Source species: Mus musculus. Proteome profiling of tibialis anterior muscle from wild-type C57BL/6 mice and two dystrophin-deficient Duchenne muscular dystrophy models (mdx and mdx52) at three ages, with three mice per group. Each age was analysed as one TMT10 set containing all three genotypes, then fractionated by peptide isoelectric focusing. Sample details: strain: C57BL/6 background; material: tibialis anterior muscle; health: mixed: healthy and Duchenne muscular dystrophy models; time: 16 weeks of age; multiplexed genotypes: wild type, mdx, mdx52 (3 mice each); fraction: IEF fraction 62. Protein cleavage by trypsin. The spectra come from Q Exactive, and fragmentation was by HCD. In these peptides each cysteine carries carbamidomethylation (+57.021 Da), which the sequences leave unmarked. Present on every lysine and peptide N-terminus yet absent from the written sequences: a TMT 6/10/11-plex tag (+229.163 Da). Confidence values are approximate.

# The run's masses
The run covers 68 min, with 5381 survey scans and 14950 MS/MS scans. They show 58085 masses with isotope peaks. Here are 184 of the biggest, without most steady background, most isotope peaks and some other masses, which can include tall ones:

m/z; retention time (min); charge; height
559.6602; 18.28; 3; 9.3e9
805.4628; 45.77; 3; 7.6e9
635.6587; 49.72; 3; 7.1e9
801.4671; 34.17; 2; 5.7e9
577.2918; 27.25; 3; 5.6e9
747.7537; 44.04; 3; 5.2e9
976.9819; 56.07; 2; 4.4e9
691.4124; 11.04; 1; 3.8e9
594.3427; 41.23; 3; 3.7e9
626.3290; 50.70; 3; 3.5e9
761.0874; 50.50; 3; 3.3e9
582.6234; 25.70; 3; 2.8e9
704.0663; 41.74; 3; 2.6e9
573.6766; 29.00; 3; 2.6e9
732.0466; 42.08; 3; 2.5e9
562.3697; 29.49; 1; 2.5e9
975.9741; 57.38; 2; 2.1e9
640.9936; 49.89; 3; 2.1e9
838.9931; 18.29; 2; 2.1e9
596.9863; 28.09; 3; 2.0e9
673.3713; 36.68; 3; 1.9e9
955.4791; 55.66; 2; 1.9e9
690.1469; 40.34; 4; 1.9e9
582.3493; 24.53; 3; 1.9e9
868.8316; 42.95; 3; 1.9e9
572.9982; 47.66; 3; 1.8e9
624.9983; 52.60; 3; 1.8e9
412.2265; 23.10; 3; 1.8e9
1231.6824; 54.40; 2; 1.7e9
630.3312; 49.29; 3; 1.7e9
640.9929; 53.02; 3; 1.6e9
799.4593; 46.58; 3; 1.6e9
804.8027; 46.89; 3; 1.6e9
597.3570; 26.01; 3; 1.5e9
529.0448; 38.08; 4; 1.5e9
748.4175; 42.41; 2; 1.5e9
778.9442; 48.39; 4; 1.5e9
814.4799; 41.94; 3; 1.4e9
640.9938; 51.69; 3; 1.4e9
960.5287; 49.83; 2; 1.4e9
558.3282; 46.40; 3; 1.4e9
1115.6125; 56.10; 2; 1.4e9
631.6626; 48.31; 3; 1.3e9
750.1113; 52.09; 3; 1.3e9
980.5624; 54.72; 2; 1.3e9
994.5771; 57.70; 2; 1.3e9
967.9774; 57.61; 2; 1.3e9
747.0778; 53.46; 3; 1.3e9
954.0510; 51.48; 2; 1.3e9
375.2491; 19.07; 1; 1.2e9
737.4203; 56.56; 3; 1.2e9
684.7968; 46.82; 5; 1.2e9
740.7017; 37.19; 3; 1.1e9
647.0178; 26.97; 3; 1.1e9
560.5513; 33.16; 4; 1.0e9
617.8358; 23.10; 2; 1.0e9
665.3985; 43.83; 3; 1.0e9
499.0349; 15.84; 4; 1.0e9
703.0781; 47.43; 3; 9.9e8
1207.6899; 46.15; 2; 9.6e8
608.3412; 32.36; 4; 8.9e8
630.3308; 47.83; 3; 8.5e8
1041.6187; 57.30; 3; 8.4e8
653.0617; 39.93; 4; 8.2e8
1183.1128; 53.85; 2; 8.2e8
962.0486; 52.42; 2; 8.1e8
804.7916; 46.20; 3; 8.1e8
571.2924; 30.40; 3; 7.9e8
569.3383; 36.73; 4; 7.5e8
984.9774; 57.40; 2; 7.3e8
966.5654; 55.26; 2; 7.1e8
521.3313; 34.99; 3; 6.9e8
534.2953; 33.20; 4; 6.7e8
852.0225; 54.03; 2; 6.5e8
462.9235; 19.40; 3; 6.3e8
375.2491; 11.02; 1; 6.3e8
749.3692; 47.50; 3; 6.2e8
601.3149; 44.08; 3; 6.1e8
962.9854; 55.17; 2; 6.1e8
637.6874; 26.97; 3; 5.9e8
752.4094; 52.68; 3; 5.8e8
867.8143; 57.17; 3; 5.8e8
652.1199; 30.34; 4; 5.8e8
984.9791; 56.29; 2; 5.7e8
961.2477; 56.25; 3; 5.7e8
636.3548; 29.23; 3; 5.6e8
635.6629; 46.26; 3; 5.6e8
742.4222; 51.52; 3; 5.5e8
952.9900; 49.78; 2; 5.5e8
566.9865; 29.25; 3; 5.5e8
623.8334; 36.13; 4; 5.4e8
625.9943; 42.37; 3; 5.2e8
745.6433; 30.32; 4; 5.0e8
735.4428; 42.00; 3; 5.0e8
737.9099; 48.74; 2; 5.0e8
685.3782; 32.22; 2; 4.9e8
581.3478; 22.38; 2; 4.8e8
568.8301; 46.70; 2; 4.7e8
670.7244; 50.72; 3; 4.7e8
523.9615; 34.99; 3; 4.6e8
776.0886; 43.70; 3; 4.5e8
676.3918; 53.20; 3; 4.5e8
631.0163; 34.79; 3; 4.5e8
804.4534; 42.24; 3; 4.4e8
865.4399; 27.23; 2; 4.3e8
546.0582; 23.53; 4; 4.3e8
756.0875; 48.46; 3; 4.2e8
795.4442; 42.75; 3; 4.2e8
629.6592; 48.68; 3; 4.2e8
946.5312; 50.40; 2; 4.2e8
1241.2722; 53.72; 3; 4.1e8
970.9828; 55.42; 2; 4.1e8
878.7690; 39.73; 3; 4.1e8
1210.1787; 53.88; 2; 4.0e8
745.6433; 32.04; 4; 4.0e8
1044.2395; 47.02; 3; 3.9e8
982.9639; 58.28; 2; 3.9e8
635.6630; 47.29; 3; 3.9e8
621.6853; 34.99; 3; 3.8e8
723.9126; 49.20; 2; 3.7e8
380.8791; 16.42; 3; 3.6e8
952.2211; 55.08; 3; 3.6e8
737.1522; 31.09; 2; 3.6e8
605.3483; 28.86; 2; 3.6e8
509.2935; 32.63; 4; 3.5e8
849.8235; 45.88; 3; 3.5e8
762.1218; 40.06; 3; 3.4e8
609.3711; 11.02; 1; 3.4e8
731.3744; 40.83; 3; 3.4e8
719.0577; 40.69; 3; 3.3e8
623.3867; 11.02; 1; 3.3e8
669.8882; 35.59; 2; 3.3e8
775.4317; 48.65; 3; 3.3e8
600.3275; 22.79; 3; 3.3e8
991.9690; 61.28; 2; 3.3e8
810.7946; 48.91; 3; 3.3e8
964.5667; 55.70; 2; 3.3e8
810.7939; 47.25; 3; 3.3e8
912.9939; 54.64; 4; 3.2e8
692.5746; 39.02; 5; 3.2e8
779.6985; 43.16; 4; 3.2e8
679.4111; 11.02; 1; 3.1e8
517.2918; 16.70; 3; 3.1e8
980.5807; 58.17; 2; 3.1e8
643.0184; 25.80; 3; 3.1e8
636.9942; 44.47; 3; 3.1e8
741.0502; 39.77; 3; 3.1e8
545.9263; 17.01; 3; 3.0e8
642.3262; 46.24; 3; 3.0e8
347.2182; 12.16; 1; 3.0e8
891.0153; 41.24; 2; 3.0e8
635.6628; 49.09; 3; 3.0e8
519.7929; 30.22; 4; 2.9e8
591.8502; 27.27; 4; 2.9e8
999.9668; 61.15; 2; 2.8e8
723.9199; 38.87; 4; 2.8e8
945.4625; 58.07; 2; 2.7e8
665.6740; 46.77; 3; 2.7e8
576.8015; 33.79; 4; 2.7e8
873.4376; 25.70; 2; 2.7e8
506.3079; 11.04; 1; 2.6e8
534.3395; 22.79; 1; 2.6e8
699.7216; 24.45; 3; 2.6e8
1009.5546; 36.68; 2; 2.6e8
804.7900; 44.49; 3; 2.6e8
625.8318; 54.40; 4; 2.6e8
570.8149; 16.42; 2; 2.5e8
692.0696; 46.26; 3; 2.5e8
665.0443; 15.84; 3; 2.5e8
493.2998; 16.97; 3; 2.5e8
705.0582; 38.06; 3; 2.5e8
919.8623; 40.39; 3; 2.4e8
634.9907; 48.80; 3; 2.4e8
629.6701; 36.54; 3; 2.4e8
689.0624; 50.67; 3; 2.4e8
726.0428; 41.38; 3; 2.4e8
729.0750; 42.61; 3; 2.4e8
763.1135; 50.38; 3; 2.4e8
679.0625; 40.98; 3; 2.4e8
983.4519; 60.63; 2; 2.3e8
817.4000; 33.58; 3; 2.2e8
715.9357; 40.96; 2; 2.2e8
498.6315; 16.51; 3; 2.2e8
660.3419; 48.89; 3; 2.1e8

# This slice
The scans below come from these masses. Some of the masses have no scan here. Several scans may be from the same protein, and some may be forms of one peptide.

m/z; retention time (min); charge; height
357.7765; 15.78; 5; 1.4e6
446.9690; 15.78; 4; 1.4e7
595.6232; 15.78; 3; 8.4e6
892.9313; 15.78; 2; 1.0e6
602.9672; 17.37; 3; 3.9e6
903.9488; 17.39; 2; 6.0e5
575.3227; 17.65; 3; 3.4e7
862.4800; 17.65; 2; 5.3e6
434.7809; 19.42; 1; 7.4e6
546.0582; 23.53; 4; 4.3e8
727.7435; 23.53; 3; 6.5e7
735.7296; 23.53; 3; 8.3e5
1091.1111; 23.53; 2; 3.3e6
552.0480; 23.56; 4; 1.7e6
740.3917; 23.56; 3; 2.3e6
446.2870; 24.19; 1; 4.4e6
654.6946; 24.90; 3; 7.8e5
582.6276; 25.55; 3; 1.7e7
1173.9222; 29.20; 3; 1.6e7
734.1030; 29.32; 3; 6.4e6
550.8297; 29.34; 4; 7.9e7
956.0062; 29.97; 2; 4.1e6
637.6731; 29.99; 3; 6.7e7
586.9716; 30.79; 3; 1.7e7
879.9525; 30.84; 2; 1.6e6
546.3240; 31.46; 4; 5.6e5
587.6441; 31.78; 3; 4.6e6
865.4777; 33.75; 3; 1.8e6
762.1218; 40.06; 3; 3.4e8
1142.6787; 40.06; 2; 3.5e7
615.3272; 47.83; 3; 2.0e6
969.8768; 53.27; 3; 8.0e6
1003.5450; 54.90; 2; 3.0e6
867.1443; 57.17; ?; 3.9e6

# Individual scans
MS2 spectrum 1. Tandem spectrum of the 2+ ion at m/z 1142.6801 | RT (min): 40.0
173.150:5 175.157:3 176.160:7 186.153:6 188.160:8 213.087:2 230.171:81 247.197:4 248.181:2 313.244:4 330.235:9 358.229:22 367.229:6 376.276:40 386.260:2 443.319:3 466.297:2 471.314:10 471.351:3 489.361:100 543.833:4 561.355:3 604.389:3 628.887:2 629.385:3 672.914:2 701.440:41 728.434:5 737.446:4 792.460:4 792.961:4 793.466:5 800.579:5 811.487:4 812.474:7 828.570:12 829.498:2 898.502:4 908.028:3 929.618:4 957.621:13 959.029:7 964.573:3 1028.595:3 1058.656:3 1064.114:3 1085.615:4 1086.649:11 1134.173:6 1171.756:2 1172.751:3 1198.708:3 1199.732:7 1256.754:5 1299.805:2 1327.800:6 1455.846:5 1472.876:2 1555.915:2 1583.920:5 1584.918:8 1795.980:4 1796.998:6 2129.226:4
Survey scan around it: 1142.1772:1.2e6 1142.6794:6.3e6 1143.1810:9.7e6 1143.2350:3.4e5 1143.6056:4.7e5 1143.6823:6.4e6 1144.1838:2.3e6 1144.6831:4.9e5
Peptide: QLKEELGAQQPDLK (0.99)
Protein: Sepiapterin reductase (Spr, Q91XH5)
Peak assignments:
376.276 → y1 +K
489.361 → y2 +L
604.389 → y3 +D
701.440 → y4 +P
829.498 → y5 +Q
1028.595 → y7 +AQ
1085.615 → y8 +G
1198.708 → y9 +L
358.229 → b1 +Q
471.314 → b2 +L
828.570 → b3 +K
957.621 → b4 +E
1086.649 → b5 +E
1199.732 → b6 +L
1256.754 → b7 +G
628.887 → b7++
1327.800 → b8 +A
1455.846 → b9 +Q
728.434 → b9++
1583.920 → b10 +Q
792.460 → b10++
1795.980 → b12 +PD
898.502 → b12++
471.351 → y2-H2O
811.487 → y5-H2O
812.474 → y5-NH3
1796.998 → y12-NH3
330.235 → a1
443.319 → a2
800.579 → a3
929.618 → a4
1058.656 → a5
1299.805 → a8
1555.915 → a10
1134.173 → precursor-NH3++
213.087 → PD internal
230.171 → whole tag
629.385 → b7++ 13C
792.961 → b10++ 13C
793.466 → b10++ 13C2
1584.918 → b10 13C

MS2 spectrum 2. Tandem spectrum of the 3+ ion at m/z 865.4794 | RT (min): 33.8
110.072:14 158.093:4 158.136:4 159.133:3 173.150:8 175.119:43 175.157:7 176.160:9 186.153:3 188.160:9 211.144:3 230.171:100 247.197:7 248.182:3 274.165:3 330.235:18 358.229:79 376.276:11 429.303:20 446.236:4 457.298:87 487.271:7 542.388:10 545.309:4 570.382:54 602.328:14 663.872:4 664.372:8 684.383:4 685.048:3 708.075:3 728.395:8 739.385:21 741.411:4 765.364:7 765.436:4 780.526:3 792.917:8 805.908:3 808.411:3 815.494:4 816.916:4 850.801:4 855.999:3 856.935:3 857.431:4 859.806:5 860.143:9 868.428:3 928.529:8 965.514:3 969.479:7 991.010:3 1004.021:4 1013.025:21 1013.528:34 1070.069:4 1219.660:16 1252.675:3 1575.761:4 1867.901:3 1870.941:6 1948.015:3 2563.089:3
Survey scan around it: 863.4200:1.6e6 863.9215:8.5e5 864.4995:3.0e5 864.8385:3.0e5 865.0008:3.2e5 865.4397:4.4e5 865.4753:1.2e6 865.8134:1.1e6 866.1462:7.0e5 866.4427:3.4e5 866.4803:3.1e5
Peptide: QVIPLTEEEKTEHGVAAER (0.99)
Protein: Acyl-coenzyme A thioesterase 11 (Acot11, Q8VHQ9)
Peak assignments:
175.119 → y1 +R
446.236 → y4 +AAE
545.309 → y5 +V
602.328 → y6 +G
739.385 → y7 +H
868.428 → y8 +E
969.479 → y9 +T
663.872 → y10++ +K
728.395 → y11++ +E
792.917 → y12++ +E
857.431 → y13++ +E
1013.025 → y16++ +PLT
358.229 → b1 +Q
457.298 → b2 +V
570.382 → b3 +I
780.526 → b5 +PL
928.529 → b12++
158.093 → y1-NH3
1004.021 → y16-H2O++
330.235 → a1
429.303 → a2
542.388 → a3
859.806 → precursor-NH3+++
211.144 → IP internal
110.072 → imm. H
230.171 → whole tag
860.143 → precursor-NH3+++ 13C
1013.528 → y16++ 13C

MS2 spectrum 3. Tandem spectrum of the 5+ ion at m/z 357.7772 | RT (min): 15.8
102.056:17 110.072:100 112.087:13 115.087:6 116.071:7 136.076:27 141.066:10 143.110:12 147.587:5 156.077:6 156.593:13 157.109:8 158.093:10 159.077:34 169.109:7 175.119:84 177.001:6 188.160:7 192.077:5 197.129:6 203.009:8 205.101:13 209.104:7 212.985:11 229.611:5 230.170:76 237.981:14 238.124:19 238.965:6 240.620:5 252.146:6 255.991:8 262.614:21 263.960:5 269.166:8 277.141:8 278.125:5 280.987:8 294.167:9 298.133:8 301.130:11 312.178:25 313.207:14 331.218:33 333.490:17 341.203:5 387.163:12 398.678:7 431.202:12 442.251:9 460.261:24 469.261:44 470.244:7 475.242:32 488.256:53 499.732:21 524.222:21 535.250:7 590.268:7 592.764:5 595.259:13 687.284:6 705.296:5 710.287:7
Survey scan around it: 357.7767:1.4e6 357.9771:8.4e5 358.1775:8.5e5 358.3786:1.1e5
Peptide: EEIDAHRDDYHR (0.99)
Protein: Spectrin beta chain, erythrocytic (Sptb, P15508)
Peak assignments:
175.119 → y1 +R
312.178 → y2 +H
156.593 → y2++
475.242 → y3 +Y
238.124 → y3++
590.268 → y4 +D
705.296 → y5 +D
431.202 → y6++ +R
499.732 → y7++ +H
333.490 → y7+++
535.250 → y8++ +A
592.764 → y9++ +D
488.256 → b2 +EE
157.109 → y1-H2O
158.093 → y1-NH3
294.167 → y2-H2O
229.611 → y3-NH3++
687.284 → y5-H2O
470.244 → b2-H2O
331.218 → a1
460.261 → a2
209.104 → AH internal
301.130 → YH internal
387.163 → RDD internal
524.222 → HRDD internal
102.056 → imm. E
110.072 → imm. H
112.087 → imm. R-NH3
136.076 → imm. Y
230.170 → whole tag

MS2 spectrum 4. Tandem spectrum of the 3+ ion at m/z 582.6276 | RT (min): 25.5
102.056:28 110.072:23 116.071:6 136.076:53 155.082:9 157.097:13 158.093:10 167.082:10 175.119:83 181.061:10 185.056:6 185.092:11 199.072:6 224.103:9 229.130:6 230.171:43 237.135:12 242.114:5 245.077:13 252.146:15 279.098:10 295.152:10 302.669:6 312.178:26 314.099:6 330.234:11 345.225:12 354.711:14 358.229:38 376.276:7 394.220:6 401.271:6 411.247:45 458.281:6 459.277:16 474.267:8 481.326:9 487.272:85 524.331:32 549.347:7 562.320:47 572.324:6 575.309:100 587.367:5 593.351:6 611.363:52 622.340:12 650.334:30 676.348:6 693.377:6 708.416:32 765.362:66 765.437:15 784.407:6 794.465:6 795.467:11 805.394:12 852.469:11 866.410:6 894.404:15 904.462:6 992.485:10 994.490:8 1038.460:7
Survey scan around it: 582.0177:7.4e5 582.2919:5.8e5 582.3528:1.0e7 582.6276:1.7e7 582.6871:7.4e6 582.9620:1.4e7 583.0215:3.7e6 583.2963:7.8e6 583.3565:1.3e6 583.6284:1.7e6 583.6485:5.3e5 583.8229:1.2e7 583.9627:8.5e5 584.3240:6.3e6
Peptide: QEYDESGPSIVHR (0.99)
Protein: Actin, cytoplasmic 2 (Actg1, P63260) (or a close relative)
Peak assignments:
175.119 → y1 +R
312.178 → y2 +H
411.247 → y3 +V
524.331 → y4 +I
611.363 → y5 +S
708.416 → y6 +P
354.711 → y6++
765.437 → y7 +G
852.469 → y8 +S
358.229 → b1 +Q
487.272 → b2 +E
650.334 → b3 +Y
765.362 → b4 +D
894.404 → b5 +E
1038.460 → b7 +SG
158.093 → y1-NH3
295.152 → y2-NH3
394.220 → y3-NH3
593.351 → y5-H2O
330.234 → a1
459.277 → a2
622.340 → a3
866.410 → a5
155.082 → GP internal
157.097 → PS-CO internal
167.082 → PS-H2O internal
185.092 → PS internal
224.103 → SGP-H2O internal
237.135 → VH internal
242.114 → SGP internal
245.077 → DE internal
279.098 → YD internal
102.056 → imm. E
110.072 → imm. H
136.076 → imm. Y
230.171 → whole tag

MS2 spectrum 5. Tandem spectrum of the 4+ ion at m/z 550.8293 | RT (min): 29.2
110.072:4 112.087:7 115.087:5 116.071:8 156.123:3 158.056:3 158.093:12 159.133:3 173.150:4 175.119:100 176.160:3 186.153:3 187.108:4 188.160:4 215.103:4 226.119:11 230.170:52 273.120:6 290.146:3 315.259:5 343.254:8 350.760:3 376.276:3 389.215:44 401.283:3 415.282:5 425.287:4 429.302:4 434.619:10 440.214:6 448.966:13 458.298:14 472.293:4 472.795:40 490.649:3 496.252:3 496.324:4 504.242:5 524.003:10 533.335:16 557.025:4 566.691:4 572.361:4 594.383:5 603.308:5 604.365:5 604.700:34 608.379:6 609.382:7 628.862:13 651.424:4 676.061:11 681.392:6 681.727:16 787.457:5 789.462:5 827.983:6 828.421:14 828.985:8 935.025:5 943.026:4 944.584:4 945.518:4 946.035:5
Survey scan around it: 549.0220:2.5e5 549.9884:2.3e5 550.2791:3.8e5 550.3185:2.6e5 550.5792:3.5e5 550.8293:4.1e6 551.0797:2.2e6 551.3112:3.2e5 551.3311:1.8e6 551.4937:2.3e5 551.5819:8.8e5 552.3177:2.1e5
Peptide: LKEDKAPQVDVDR (0.99)
Protein: Glycine--tRNA ligase (Gars1, Q9CZD3)
Peak assignments:
175.119 → y1 +R
290.146 → y2 +D
389.215 → y3 +V
504.242 → y4 +D
603.308 → y5 +V
828.421 → y7 +PQ
628.862 → y9++ +KA
343.254 → b1 +L
350.760 → b2++ +K
415.282 → b3++ +E
944.584 → b4 +D
472.795 → b4++
651.424 → b5++ +K
434.619 → b5+++
458.298 → b6+++ +A
490.649 → b7+++ +P
533.335 → b8+++ +Q
604.700 → b10+++ +VD
676.061 → b12+++ +VD
158.093 → y1-NH3
273.120 → y2-NH3
315.259 → a1
187.108 → VD-CO internal
215.103 → VD internal
226.119 → PQ internal
429.302 → KA internal
440.214 → PQVD internal
112.087 → imm. R-NH3
230.170 → whole tag

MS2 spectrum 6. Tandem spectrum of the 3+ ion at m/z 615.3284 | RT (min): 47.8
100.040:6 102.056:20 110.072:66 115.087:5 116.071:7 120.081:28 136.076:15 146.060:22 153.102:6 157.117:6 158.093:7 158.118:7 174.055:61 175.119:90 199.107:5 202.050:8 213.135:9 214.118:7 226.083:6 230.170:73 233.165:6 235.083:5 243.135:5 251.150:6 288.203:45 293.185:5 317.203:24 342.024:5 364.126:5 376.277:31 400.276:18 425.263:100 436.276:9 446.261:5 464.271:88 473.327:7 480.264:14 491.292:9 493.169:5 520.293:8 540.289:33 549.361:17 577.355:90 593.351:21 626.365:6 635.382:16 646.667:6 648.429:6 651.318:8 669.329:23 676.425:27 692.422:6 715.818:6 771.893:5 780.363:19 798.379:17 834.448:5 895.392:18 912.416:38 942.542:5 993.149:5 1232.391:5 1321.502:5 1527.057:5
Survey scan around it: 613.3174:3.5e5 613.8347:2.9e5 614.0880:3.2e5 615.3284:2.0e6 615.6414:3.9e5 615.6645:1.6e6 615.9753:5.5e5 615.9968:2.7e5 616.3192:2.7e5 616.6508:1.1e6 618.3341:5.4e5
Peptide: none found

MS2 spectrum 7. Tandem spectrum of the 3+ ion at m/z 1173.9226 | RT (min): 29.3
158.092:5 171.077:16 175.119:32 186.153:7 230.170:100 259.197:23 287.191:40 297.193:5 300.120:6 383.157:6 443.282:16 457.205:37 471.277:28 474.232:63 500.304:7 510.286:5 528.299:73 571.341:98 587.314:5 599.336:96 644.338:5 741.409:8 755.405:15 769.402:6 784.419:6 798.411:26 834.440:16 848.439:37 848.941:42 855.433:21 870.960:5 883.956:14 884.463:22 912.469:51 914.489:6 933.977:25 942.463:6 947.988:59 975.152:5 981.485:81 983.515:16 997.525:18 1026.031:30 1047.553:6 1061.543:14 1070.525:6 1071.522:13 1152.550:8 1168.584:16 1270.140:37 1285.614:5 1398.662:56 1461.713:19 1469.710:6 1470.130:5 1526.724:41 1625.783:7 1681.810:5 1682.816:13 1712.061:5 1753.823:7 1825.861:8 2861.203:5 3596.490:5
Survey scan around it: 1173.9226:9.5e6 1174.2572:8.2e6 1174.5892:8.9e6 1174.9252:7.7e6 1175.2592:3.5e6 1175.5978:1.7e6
Peptide: GPSGAP[+15.9949]GPDGNKGEAGAVGAP[+15.9949]GSAGASGPGGLP[+15.9949]GER (0.70)
Protein: Collagen alpha-2(I) chain (Col1a2, Q01149), if the peptide is right
Peak assignments:
175.119 → y1 +R
474.232 → y4 +P[+15.9949]GE
587.314 → y5 +L
644.338 → y6 +G
798.411 → y8 +PG
855.433 → y9 +G
942.463 → y10 +S
1070.525 → y12 +GA
1285.614 → y15 +GSA
1398.662 → y16 +P[+15.9949]
1469.710 → y17 +A
1526.724 → y18 +G
1625.783 → y19 +V
1270.140 → y27++
287.191 → b1 +G
471.277 → b3 +PS
528.299 → b4 +G
599.336 → b5 +A
769.402 → b7 +P[+15.9949]G
981.485 → b9 +PD
1152.550 → b11 +GN
755.405 → b12++ +K
848.439 → b14++ +GE
883.956 → b15++ +A
912.469 → b16++ +G
947.988 → b17++ +A
997.525 → b18++ +V
1026.031 → b19++ +G
1061.543 → b20++ +A
158.092 → y1-NH3
457.205 → y4-NH3
510.286 → b4-H2O
259.197 → a1
443.282 → a3
500.304 → a4
571.341 → a5
741.409 → a7
171.077 → P[+15.9949]G internal
300.120 → P[+15.9949]GE internal
383.157 → P[+15.9949]GPD internal
230.170 → whole tag
848.941 → b14++ 13C
884.463 → b15++ 13C

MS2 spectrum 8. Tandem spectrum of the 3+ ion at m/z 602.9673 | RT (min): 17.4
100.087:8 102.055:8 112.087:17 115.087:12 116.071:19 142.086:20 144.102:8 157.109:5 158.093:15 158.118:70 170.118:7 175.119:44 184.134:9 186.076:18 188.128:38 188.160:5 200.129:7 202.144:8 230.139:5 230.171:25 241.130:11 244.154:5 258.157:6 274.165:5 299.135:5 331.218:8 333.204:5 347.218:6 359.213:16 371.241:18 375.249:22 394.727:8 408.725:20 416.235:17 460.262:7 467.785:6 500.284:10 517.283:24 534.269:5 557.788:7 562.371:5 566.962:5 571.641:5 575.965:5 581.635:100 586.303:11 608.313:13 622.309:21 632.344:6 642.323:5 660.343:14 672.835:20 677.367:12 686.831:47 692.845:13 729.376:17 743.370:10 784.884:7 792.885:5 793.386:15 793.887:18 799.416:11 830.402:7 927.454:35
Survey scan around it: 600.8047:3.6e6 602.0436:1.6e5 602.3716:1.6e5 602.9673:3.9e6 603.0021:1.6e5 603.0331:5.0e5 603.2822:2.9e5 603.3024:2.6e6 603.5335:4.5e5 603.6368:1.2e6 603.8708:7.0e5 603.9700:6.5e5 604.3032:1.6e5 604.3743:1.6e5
Peptide: ETGE[+14.0157]RPSNEEIM[+15.9949]R (0.90)
Protein: Mitochondrial proton/calcium exchanger protein (Letm1, Q9Z2I0)
Peak assignments:
175.119 → y1 +R
359.213 → b1 +E
460.262 → b2 +T
517.283 → b3 +G
660.343 → b4 +E[+14.0157]
408.725 → b5++ +R
557.788 → b8++ +PSN
622.309 → b9++ +E
686.831 → b10++ +E
743.370 → b11++ +I
157.109 → y1-H2O
158.093 → y1-NH3
258.157 → y2-CH4SO
371.241 → y3-CH4SO
500.284 → y4-CH4SO
830.402 → y7-CH4SO
927.454 → y8-CH4SO
799.416 → b5-NH3
331.218 → a1
632.344 → a4
581.635 → precursor-CH4SO+++
299.135 → PSN internal
102.055 → imm. E
112.087 → imm. R-NH3
230.171 → whole tag

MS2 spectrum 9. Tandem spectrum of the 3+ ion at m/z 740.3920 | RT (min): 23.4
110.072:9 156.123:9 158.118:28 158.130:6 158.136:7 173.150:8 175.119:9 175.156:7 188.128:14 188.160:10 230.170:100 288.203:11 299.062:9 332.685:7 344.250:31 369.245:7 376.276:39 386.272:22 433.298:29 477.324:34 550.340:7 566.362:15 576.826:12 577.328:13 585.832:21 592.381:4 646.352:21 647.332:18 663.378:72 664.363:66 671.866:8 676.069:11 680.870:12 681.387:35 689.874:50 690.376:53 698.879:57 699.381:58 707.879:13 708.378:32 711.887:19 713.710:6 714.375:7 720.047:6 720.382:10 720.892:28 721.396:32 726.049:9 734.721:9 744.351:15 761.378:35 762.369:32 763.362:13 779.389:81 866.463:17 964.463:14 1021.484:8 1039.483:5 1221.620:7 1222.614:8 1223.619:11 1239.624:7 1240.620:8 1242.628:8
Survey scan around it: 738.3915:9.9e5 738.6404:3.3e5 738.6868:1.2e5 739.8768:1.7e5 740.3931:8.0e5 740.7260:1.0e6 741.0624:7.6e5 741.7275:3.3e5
Peptide: RYDDPEVQKDTK with a calcium ion in place of two protons (+37.947 Da) (unlocalised) (0.40)
Protein: Stress-70 protein, mitochondrial (Hspa9, P38647), if the peptide is right
Peak assignments:
376.276 → y1 +K
477.324 → y2 +T
720.892 → y8++
386.272 → b1 +R
664.363 → b3 +YD
332.685 → b3++
779.389 → b4 +D
711.887 → y8-H2O++
646.352 → b3-H2O
647.332 → b3-NH3
761.378 → b4-H2O
762.369 → b4-NH3
734.721 → precursor-NH3+++
964.463 → PE[+37.9469]VQKD internal
230.170 → whole tag
721.396 → y8++ 13C

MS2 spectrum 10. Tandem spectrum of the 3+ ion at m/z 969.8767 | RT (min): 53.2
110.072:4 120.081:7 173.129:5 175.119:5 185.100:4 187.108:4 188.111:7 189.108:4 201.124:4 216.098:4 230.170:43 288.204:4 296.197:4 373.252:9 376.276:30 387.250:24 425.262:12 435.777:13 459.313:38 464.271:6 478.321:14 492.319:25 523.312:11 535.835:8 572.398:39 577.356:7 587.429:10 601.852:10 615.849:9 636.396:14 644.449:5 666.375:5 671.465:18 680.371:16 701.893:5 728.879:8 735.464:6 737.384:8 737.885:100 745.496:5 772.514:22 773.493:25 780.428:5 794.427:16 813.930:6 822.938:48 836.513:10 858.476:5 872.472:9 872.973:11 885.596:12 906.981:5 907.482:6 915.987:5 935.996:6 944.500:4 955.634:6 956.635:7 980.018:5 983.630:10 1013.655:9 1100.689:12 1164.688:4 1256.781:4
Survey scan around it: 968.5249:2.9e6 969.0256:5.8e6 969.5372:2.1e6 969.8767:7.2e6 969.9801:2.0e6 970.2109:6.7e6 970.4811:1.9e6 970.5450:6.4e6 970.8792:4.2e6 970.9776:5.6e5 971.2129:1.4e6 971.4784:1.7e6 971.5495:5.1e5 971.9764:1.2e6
Peptide: KGEPISCEDLGVSGALTVLM[+15.9949]K (0.99)
Protein: C-1-tetrahydrofolate synthase, cytoplasmic (Mthfd1, Q922D8)
Peak assignments:
376.276 → y1 +K
523.312 → y2 +M[+15.9949]
636.396 → y3 +L
735.464 → y4 +V
836.513 → y5 +T
1164.688 → y9
587.429 → b1 +K
644.449 → b2 +G
773.493 → b3 +E
387.250 → b3++
435.777 → b4++ +P
983.630 → b5 +I
492.319 → b5++
535.835 → b6++ +S
615.849 → b7++ +C
680.371 → b8++ +E
737.885 → b9++ +D
794.427 → b10++ +L
822.938 → b11++ +G
872.472 → b12++ +V
915.987 → b13++ +S
944.500 → b14++ +G
980.018 → b15++ +A
459.313 → y2-CH4SO
572.398 → y3-CH4SO
671.465 → y4-CH4SO
772.514 → y5-CH4SO
885.596 → y6-CH4SO
956.635 → y7-CH4SO
1013.655 → y8-CH4SO
1100.689 → y9-CH4SO
1256.781 → y11-CH4SO
728.879 → b9-H2O++
813.930 → b11-H2O++
906.981 → b13-H2O++
907.482 → b13-NH3++
745.496 → a3
955.634 → a5
173.129 → IS-CO internal
187.108 → VS internal
201.124 → IS internal
216.098 → SGA internal
230.170 → whole tag
872.973 → b12++ 13C

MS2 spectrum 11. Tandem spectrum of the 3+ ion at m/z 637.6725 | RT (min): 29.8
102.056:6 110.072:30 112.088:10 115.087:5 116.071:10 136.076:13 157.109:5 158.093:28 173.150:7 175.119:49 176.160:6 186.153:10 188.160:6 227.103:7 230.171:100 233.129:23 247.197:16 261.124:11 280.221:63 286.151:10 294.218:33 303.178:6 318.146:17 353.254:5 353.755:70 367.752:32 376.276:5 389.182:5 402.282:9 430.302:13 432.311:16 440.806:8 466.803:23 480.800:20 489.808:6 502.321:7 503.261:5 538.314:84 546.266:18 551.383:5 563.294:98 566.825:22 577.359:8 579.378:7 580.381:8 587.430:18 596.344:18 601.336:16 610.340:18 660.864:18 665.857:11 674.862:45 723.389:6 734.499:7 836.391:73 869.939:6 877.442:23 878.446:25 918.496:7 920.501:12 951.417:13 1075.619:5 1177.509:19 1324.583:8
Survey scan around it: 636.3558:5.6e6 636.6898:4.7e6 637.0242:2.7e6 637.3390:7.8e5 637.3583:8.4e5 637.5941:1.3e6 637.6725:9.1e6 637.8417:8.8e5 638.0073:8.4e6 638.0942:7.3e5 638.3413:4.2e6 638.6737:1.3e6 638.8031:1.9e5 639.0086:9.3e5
Peptide: KFPEDGSEPYGAR (0.99)
Protein: Fructose-1,6-bisphosphatase isozyme 2 (Fbp2, P70695)
Peak assignments:
175.119 → y1 +R
303.178 → y3 +GA
563.294 → y5 +PY
836.391 → y8 +GSE
951.417 → y9 +D
1177.509 → y11 +PE
1324.583 → y12 +F
587.430 → b1 +K
294.218 → b1++
734.499 → b2 +F
367.752 → b2++
480.800 → b4++ +PE
1075.619 → b5 +D
538.314 → b5++
566.825 → b6++ +G
610.340 → b7++ +S
674.862 → b8++ +E
723.389 → b9++ +P
157.109 → y1-H2O
158.093 → y1-NH3
286.151 → y3-NH3
546.266 → y5-NH3
601.336 → b7-H2O++
665.857 → b8-H2O++
227.103 → PE internal
233.129 → PY-CO internal
261.124 → PY internal
318.146 → PYG internal
389.182 → PYGA internal
102.056 → imm. E
112.088 → imm. R-NH3
136.076 → imm. Y
230.171 → whole tag

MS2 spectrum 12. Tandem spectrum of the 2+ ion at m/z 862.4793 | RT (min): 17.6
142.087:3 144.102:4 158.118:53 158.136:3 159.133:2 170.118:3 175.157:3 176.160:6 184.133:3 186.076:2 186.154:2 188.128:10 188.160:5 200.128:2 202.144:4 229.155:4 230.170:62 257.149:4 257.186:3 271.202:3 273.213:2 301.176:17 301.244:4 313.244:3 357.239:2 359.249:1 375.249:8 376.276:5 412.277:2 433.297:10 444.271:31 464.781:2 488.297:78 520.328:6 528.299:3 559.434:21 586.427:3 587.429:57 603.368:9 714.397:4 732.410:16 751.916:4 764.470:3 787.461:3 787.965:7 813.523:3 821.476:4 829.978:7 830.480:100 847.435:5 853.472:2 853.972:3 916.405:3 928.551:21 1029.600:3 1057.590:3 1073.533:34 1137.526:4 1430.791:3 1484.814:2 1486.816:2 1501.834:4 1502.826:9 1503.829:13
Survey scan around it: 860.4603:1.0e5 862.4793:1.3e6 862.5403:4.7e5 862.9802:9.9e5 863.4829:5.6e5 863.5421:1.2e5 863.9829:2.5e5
Peptide: KPEDEM[+15.9949]SGK (0.99)
Protein: LIM and calponin homology domains 1 (Limch1, A0A571BG24)
Peak assignments:
376.276 → y1 +K
433.297 → y2 +G
520.328 → y3 +S
1137.526 → y8
587.429 → b1 +K
813.523 → b3 +PE
928.551 → b4 +D
464.781 → b4++
1057.590 → b5 +E
359.249 → y1-NH3
603.368 → y4-CH4SO
732.410 → y5-CH4SO
847.435 → y6-CH4SO
1073.533 → y8-CH4SO
559.434 → a1
1029.600 → a5
830.480 → precursor-CH4SO++
853.472 → precursor-H2O++
853.972 → precursor-NH3++
230.170 → whole tag

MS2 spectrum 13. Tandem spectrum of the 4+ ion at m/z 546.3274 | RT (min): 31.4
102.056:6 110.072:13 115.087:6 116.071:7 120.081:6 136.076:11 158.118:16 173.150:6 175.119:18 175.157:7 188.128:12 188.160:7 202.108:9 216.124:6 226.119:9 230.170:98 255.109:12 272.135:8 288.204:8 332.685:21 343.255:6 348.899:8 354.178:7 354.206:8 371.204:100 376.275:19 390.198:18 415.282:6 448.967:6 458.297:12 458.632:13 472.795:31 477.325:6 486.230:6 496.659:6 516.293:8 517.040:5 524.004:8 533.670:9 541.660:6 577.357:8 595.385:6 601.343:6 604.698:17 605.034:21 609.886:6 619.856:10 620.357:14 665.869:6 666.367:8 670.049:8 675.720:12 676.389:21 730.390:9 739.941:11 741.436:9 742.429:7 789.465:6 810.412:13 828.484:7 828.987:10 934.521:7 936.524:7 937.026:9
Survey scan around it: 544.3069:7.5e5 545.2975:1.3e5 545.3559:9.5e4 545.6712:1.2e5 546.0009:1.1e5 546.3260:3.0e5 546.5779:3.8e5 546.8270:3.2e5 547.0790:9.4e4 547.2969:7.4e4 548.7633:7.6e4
Compared with scan 5, this peptide measures about 18.01 Da lighter. The peaks in common include scan 5's b1, b3++, b4++, b6+++, b10+++ and y1. Moved by the same mass, divided by the ion's charge: scan 5's y2 to 272.135, y3 to 371.204, y4 to 486.230, y7 to 810.412, y9++ to 619.856.
Peptide: LKEDKAPQVDVD[-18.0106]R (0.90)
Protein: Glycine--tRNA ligase (Gars1, Q9CZD3)
Peak assignments:
175.119 → y1 +R
272.135 → y2 +D[-18.0106]
371.204 → y3 +V
486.230 → y4 +D
810.412 → y7 +PQV
619.856 → y9++ +KA
343.255 → b1 +L
415.282 → b3++ +KE
472.795 → b4++ +D
458.297 → b6+++ +KA
604.698 → b10+++
255.109 → y2-NH3
354.178 → y3-NH3
102.056 → imm. E
230.170 → whole tag
458.632 → b6+++ 13C
605.034 → b10+++ 13C
620.357 → y9++ 13C

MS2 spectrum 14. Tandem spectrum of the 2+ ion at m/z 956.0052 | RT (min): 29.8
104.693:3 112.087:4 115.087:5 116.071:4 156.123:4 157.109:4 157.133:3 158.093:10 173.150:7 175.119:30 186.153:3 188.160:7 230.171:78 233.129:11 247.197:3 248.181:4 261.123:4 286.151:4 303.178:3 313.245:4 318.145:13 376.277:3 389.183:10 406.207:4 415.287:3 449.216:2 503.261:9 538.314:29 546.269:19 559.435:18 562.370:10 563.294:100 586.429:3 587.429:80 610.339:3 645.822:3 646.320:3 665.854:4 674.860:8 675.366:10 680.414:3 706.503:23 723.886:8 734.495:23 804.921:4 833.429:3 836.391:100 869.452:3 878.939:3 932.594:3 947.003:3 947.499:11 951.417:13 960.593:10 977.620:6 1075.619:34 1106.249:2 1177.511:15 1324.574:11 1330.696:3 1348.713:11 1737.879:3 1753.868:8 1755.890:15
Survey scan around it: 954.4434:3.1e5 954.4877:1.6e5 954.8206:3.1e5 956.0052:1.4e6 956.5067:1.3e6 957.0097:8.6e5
Same neutral mass as scan 11, at another charge and at about the same time. The peaks in common include that scan's b8++, y1, y3, y5, y8, y9, y11 and y12.
Peptide: KFPEDGSEPYGAR (0.99)
Protein: Fructose-1,6-bisphosphatase isozyme 2 (Fbp2, P70695)
Peak assignments:
175.119 → y1 +R
303.178 → y3 +GA
563.294 → y5 +PY
836.391 → y8 +GSE
951.417 → y9 +D
1177.511 → y11 +PE
1324.574 → y12 +F
587.429 → b1 +K
734.495 → b2 +F
960.593 → b4 +PE
1075.619 → b5 +D
610.339 → b7++ +GS
1348.713 → b8 +E
674.860 → b8++
804.921 → b10++ +PY
833.429 → b11++ +G
157.109 → y1-H2O
158.093 → y1-NH3
286.151 → y3-NH3
449.216 → y4-NH3
546.269 → y5-NH3
1330.696 → b8-H2O
665.854 → b8-H2O++
559.435 → a1
706.503 → a2
932.594 → a4
947.003 → precursor-H2O++
947.499 → precursor-NH3++
233.129 → PY-CO internal
261.123 → PY internal
318.145 → PYG internal
389.183 → PYGA internal
112.087 → imm. R-NH3
230.171 → whole tag
675.366 → b8++ 13C

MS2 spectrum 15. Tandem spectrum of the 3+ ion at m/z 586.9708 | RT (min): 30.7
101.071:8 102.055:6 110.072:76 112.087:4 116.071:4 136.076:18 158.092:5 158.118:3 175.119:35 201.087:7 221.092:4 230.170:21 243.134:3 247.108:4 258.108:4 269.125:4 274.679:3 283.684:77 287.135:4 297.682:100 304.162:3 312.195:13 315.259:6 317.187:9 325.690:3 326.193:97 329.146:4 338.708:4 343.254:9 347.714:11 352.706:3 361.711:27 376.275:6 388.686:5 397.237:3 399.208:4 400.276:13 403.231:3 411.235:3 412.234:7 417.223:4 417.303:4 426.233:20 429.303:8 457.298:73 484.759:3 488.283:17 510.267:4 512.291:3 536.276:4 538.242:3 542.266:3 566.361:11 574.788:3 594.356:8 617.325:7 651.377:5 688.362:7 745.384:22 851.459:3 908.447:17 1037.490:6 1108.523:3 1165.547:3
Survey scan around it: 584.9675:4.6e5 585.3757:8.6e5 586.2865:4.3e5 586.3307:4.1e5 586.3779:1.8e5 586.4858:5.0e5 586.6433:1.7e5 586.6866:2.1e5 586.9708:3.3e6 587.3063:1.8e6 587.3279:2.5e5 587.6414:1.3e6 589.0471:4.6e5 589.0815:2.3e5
Peptide: IGGHGAEYGAEALER (0.99)
Protein: Hemoglobin subunit alpha (Hba, P01942) (or a close relative)
Peak assignments:
175.119 → y1 +R
304.162 → y2 +E
488.283 → y4 +AL
617.325 → y5 +E
688.362 → y6 +A
745.384 → y7 +G
908.447 → y8 +Y
1037.490 → y9 +E
1108.523 → y10 +A
1165.547 → y11 +G
343.254 → b1 +I
400.276 → b2 +G
457.298 → b3 +G
594.356 → b4 +H
297.682 → b4++
651.377 → b5 +G
326.193 → b5++
361.711 → b6++ +A
851.459 → b7 +E
426.233 → b7++
536.276 → b9++ +YG
158.092 → y1-NH3
287.135 → y2-NH3
317.187 → b5-H2O++
352.706 → b6-H2O++
417.223 → b7-H2O++
315.259 → a1
429.303 → a3
566.361 → a4
201.087 → AE internal
221.092 → YG internal
243.134 → LE internal
258.108 → GAE internal
329.146 → GAEA internal
102.055 → imm. E
110.072 → imm. H
112.087 → imm. R-NH3
136.076 → imm. Y
230.170 → whole tag

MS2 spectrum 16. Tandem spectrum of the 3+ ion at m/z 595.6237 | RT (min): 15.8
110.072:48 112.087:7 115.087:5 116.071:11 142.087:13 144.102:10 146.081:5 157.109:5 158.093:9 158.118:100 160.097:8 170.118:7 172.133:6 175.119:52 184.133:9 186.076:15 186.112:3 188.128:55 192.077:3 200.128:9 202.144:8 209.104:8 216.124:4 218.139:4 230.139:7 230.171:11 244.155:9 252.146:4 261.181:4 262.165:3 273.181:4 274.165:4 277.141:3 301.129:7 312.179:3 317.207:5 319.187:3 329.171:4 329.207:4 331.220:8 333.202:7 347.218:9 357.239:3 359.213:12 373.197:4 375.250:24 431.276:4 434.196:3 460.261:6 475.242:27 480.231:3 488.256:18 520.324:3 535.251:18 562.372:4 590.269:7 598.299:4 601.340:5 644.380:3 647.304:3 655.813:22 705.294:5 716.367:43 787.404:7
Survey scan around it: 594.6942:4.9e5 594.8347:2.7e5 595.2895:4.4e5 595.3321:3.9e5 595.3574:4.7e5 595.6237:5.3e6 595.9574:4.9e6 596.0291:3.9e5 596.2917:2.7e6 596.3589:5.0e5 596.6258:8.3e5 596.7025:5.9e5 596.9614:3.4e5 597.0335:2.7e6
The same neutral mass as scan 3, at another charge and at about the same time. Shared peaks include that scan's b2, y1, y2, y3, y4, y5 and y8++.
Peptide: EEIDAHRDDYHR (0.99)
Protein: Spectrin beta chain, erythrocytic (Sptb, P15508)
Peak assignments:
175.119 → y1 +R
312.179 → y2 +H
475.242 → y3 +Y
590.269 → y4 +D
705.294 → y5 +D
535.251 → y8++ +AHR
359.213 → b1 +E
488.256 → b2 +E
601.340 → b3 +I
716.367 → b4 +D
787.404 → b5 +A
598.299 → b8++ +HRD
655.813 → b9++ +D
157.109 → y1-H2O
158.093 → y1-NH3
647.304 → b9-NH3++
331.220 → a1
460.261 → a2
209.104 → AH internal
301.129 → YH internal
480.231 → DAHR internal
110.072 → imm. H
112.087 → imm. R-NH3
230.171 → whole tag

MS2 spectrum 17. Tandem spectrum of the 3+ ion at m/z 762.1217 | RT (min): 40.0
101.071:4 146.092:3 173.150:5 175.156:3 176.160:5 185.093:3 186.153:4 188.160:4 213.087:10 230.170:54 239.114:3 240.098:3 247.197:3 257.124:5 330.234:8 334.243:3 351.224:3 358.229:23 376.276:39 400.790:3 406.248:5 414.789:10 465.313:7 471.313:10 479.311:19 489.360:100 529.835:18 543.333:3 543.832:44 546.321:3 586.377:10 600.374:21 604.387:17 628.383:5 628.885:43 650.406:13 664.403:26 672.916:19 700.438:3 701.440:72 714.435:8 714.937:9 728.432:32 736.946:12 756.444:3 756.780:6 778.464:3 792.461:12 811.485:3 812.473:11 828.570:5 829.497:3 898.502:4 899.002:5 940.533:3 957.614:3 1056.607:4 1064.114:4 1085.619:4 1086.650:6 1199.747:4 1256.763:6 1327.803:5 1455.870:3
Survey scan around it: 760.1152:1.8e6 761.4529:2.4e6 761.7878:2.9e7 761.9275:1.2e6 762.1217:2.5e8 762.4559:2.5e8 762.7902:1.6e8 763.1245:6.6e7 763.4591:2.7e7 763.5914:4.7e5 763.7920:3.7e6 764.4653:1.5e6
The same neutral mass as scan 1, at another charge and at about the same time. Shared peaks include scan 1's b10++, b12++, y1, y2, y3, y4, y5 and y8.
Peptide: QLKEELGAQQPDLK (0.99)
Protein: Sepiapterin reductase (Spr, Q91XH5)
Peak assignments:
376.276 → y1 +K
489.360 → y2 +L
604.387 → y3 +D
701.440 → y4 +P
351.224 → y4++
829.497 → y5 +Q
1085.619 → y8 +GAQ
358.229 → b1 +Q
471.313 → b2 +L
828.570 → b3 +K
414.789 → b3++
957.614 → b4 +E
479.311 → b4++
1086.650 → b5 +E
543.832 → b5++
1199.747 → b6 +L
600.374 → b6++
1256.763 → b7 +G
628.885 → b7++
1327.803 → b8 +A
664.403 → b8++
1455.870 → b9 +Q
728.432 → b9++
792.461 → b10++ +Q
898.502 → b12++ +PD
586.377 → y3-H2O
811.485 → y5-H2O
812.473 → y5-NH3
406.248 → y5-H2O++
940.533 → y6-NH3
330.234 → a1
756.444 → precursor-NH3+++
185.093 → PD-CO internal
213.087 → PD internal
257.124 → QQ internal
101.071 → imm. Q
230.170 → whole tag
756.780 → precursor-NH3+++ 13C
899.002 → b12++ 13C

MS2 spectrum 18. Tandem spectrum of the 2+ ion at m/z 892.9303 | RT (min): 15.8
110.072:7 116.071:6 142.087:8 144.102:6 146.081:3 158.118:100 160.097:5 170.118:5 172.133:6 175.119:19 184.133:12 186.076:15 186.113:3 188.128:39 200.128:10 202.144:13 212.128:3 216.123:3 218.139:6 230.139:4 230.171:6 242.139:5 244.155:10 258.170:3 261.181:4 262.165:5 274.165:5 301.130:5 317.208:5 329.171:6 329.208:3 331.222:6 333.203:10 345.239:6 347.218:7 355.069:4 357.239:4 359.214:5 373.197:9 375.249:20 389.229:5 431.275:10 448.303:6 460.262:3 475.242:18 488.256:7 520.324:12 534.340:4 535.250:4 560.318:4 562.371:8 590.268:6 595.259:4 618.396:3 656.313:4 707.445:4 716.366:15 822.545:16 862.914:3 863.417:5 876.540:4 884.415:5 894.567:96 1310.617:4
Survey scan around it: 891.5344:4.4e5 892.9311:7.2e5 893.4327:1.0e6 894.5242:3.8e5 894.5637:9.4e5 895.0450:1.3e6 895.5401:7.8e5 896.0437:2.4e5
Same neutral mass as scan 16, in a different charge state and at about the same time. The peaks in common include scan 16's b1, b2, b4, y1, y3, y4 and y8++.
Peptide: EEIDAHRDDYHR (0.99)
Protein: Spectrin beta chain, erythrocytic (Sptb, P15508)
Peak assignments:
175.119 → y1 +R
475.242 → y3 +YH
590.268 → y4 +D
535.250 → y8++
359.214 → b1 +E
488.256 → b2 +E
716.366 → b4 +ID
1310.617 → b9
331.222 → a1
460.262 → a2
884.415 → precursor-NH3++
110.072 → imm. H
230.171 → whole tag

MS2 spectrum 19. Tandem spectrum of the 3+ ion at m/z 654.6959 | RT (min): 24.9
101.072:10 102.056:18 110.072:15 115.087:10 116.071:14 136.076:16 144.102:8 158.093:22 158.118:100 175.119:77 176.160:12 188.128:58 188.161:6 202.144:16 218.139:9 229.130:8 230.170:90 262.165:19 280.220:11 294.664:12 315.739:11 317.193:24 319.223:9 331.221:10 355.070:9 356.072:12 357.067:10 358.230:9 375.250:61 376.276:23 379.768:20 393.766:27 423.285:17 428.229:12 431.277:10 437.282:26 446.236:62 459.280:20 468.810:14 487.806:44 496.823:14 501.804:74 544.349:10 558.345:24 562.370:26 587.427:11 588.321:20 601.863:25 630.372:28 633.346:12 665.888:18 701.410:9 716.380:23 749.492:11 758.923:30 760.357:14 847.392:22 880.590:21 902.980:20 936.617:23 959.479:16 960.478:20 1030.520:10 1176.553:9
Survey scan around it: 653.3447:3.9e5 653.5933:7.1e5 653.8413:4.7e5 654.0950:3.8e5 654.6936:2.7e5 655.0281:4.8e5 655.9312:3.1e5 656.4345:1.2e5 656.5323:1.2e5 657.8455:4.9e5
Peptide: KAQSELSGAADEAAR (0.99)
Protein: ATP synthase F(1) complex subunit delta, mitochondrial (Atp5f1d, Q9D3D9)
Peak assignments:
175.119 → y1 +R
317.193 → y3 +AA
446.236 → y4 +E
760.357 → y8
847.392 → y9 +S
960.478 → y10 +L
1176.553 → y12 +SE
587.427 → b1 +K
393.766 → b3++ +AQ
437.282 → b4++ +S
501.804 → b5++ +E
558.345 → b6++ +L
601.863 → b7++ +S
630.372 → b8++ +G
665.888 → b9++ +A
701.410 → b10++ +A
758.923 → b11++ +D
158.093 → y1-NH3
229.130 → y2-NH3
428.229 → y4-H2O
101.072 → imm. Q
102.056 → imm. E
230.170 → whole tag

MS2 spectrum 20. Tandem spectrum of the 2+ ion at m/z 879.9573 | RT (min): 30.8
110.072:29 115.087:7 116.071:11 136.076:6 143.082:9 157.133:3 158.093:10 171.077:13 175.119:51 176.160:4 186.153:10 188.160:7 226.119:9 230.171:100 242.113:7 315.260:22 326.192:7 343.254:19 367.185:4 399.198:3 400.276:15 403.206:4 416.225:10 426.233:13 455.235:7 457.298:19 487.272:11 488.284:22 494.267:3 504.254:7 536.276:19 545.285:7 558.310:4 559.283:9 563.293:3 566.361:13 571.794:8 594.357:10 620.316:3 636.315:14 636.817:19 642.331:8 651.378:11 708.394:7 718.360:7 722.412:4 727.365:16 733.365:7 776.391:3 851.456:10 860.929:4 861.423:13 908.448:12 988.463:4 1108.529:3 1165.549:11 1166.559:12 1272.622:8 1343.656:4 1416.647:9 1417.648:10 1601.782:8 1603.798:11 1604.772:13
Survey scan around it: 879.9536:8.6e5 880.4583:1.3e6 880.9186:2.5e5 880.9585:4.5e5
Same neutral mass as scan 15, at another charge and at about the same time. The peaks in common include that scan's b7, b7++, b9++, y1, y4, y8, y10 and y11.
Peptide: IGGHGAEYGAEALER (0.99)
Protein: Hemoglobin subunit alpha (Hba, P01942) (or a close relative)
Peak assignments:
175.119 → y1 +R
488.284 → y4 +ALE
908.448 → y8
1108.529 → y10 +AE
1165.549 → y11 +G
1416.647 → y14 +GGH
343.254 → b1 +I
400.276 → b2 +G
457.298 → b3 +G
594.357 → b4 +H
651.378 → b5 +G
722.412 → b6 +A
851.456 → b7 +E
426.233 → b7++
536.276 → b9++ +YG
571.794 → b10++ +A
636.315 → b11++ +E
158.093 → y1-NH3
315.260 → a1
566.361 → a4
110.072 → imm. H
136.076 → imm. Y
230.171 → whole tag
636.817 → b11++ 13C
1166.559 → y11 13C
1417.648 → y14 13C

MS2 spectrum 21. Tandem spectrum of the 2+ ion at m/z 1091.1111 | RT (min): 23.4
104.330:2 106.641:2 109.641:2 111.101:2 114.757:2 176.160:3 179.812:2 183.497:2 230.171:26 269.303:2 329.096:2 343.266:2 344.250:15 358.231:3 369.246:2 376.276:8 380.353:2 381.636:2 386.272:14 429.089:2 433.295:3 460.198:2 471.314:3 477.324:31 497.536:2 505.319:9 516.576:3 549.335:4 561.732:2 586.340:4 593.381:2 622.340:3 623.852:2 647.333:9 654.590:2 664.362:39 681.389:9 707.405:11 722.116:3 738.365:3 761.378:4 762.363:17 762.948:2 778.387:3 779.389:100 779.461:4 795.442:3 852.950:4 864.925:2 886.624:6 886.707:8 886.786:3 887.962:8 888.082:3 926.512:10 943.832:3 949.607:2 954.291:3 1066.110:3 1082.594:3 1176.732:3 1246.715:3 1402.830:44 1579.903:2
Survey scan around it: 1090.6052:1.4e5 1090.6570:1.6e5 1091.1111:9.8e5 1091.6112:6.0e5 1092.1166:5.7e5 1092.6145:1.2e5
Peptide: RYDDPEVQKDTK (0.99)
Protein: Stress-70 protein, mitochondrial (Hspa9, P38647)
Peak assignments:
376.276 → y1 +K
477.324 → y2 +T
949.607 → y4 +KD
1176.732 → y6 +VQ
1402.830 → y8 +PE
386.272 → b1 +R
549.335 → b2 +Y
664.362 → b3 +D
779.389 → b4 +D
795.442 → b9++
852.950 → b10++ +D
647.333 → b3-NH3
761.378 → b4-H2O
762.363 → b4-NH3
1082.594 → precursor-NH3++
926.512 → PEVQKD internal
230.171 → whole tag

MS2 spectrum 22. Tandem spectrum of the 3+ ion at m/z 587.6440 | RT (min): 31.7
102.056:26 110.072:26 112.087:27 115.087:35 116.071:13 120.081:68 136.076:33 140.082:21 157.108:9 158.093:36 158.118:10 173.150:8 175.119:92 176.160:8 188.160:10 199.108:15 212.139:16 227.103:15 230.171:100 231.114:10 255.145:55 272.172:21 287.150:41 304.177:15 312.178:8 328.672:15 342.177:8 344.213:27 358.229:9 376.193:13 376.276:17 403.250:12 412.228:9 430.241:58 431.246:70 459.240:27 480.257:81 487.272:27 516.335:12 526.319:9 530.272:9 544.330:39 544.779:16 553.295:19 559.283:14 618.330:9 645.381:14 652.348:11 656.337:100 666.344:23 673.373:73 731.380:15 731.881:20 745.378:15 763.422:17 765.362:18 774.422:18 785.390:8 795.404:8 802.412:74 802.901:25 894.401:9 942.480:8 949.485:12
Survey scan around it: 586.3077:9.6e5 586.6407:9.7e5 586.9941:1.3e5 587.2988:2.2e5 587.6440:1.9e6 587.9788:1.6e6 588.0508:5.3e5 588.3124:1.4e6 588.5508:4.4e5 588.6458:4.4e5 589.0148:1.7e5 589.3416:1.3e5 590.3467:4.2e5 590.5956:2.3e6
Peptide: NSLEEFRPEASPR (0.99)
Protein: Transmembrane and coiled-coil domain protein 3 (Tmcc3, Q8R310)
Peak assignments:
175.119 → y1 +R
272.172 → y2 +P
430.241 → y4 +AS
559.283 → y5 +E
656.337 → y6 +P
328.672 → y6++
480.257 → y8++ +FR
544.779 → y9++ +E
344.213 → b1 +N
431.246 → b2 +S
544.330 → b3 +L
673.373 → b4 +E
802.412 → b5 +E
949.485 → b6 +F
553.295 → b7++ +R
666.344 → b9++ +PE
745.378 → b11++ +AS
157.108 → y1-H2O
158.093 → y1-NH3
255.145 → y2-NH3
342.177 → y3-NH3
412.228 → y4-H2O
795.404 → y7-NH3
942.480 → y8-NH3
526.319 → b3-H2O
785.390 → b5-NH3
403.250 → a2
516.335 → a3
645.381 → a4
774.422 → a5
199.108 → PE-CO internal
227.103 → PE internal
304.177 → FR internal
530.272 → EFRP internal
102.056 → imm. E
112.087 → imm. R-NH3
120.081 → imm. F
230.171 → whole tag

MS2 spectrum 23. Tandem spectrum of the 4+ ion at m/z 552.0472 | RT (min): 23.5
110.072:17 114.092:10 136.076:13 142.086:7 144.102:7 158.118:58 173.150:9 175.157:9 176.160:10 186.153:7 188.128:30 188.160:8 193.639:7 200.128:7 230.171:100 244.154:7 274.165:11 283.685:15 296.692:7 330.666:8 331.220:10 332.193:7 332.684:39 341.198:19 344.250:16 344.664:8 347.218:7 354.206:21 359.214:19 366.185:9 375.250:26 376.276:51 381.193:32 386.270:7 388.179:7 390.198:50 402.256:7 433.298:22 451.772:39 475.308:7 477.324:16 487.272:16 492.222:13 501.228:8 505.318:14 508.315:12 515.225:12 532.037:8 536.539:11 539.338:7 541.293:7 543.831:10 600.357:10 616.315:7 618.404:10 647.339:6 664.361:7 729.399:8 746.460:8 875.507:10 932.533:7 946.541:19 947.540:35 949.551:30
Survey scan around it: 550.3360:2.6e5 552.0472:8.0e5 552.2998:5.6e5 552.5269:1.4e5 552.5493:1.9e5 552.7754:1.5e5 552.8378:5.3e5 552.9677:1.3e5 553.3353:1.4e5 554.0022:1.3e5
Compared with scan 21, this peptide measures about 23.95 Da heavier. Shared peaks include that scan's b1, b3, y1 and y2.
Peptide: RYDDPEVQKDTK, carrying an aluminium ion in place of three protons (+23.958 Da) at an undetermined site (0.90)
Protein: Stress-70 protein, mitochondrial (Hspa9, P38647)
Peak assignments:
376.276 → y1 +K
477.324 → y2 +T
475.308 → y4++ +KD
539.338 → y5++ +Q
386.270 → b1 +R
193.639 → b1++
664.361 → b3 +YD
332.684 → b3++
390.198 → b4++ +D
515.225 → b6++ +PE[+23.9581]
647.339 → b3-NH3
381.193 → b4-H2O++
136.076 → imm. Y
230.171 → whole tag

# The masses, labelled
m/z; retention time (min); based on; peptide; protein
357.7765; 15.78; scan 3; EEIDAHRDDYHR; Sptb
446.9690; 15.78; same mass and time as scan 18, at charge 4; EEIDAHRDDYHR; Sptb
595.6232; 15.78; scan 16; EEIDAHRDDYHR; Sptb
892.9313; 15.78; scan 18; EEIDAHRDDYHR; Sptb
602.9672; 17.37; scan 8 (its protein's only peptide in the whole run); ETGE[+14.0157]RPSNEEIM[+15.9949]R; Letm1 (rests on one peptide)
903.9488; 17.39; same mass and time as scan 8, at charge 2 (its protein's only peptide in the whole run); ETGE[+14.0157]RPSNEEIM[+15.9949]R; Letm1 (rests on one peptide)
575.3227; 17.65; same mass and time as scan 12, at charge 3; KPEDEM[+15.9949]SGK; Limch1
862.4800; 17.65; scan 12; KPEDEM[+15.9949]SGK; Limch1
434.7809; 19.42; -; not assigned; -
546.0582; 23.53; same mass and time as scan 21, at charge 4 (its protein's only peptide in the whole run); RYDDPEVQKDTK; Hspa9 (rests on one peptide)
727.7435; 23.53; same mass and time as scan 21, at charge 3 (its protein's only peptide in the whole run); RYDDPEVQKDTK; Hspa9 (rests on one peptide)
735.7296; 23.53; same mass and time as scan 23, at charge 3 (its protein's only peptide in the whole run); RYDDPEVQKDTK with an aluminium ion in place of three protons (+23.958 Da) (unlocalised); Hspa9 (rests on one peptide)
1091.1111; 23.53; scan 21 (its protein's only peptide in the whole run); RYDDPEVQKDTK; Hspa9 (rests on one peptide)
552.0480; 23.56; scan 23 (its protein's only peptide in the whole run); RYDDPEVQKDTK with an aluminium ion in place of three protons (+23.958 Da) (unlocalised); Hspa9 (rests on one peptide)
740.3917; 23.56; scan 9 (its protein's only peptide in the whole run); RYDDPEVQKDTK plus a calcium ion in place of two protons (+37.947 Da), site not determined (only a guess); Hspa9, if the peptide is right (rests on one peptide)
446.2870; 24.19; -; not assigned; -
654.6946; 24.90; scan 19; KAQSELSGAADEAAR; Atp5f1d
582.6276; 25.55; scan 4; QEYDESGPSIVHR; Actg1 (or a close relative)
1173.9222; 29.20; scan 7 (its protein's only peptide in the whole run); GPSGAP[+15.9949]GPDGNKGEAGAVGAP[+15.9949]GSAGASGPGGLP[+15.9949]GER (uncertain); Col1a2, if the peptide is right (rests on one peptide)
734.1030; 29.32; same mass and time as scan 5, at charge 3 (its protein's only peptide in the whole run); LKEDKAPQVDVDR; Gars1 (rests on one peptide)
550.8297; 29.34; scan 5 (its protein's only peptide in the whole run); LKEDKAPQVDVDR; Gars1 (rests on one peptide)
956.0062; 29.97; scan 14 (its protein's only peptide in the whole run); KFPEDGSEPYGAR; Fbp2 (rests on one peptide)
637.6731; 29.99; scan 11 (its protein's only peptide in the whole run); KFPEDGSEPYGAR; Fbp2 (rests on one peptide)
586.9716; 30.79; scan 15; IGGHGAEYGAEALER; Hba (or a close relative)
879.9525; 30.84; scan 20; IGGHGAEYGAEALER; Hba (or a close relative)
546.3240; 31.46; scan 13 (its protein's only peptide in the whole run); LKEDKAPQVDVD[-18.0106]R; Gars1 (rests on one peptide)
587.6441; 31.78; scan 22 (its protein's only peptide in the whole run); NSLEEFRPEASPR; Tmcc3 (rests on one peptide)
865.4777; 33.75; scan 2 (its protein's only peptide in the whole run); QVIPLTEEEKTEHGVAAER; Acot11 (rests on one peptide)
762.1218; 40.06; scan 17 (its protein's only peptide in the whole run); QLKEELGAQQPDLK; Spr (rests on one peptide)
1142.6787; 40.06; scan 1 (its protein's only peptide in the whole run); QLKEELGAQQPDLK; Spr (rests on one peptide)
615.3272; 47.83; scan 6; not assigned; -
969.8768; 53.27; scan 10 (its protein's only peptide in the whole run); KGEPISCEDLGVSGALTVLM[+15.9949]K; Mthfd1 (rests on one peptide)
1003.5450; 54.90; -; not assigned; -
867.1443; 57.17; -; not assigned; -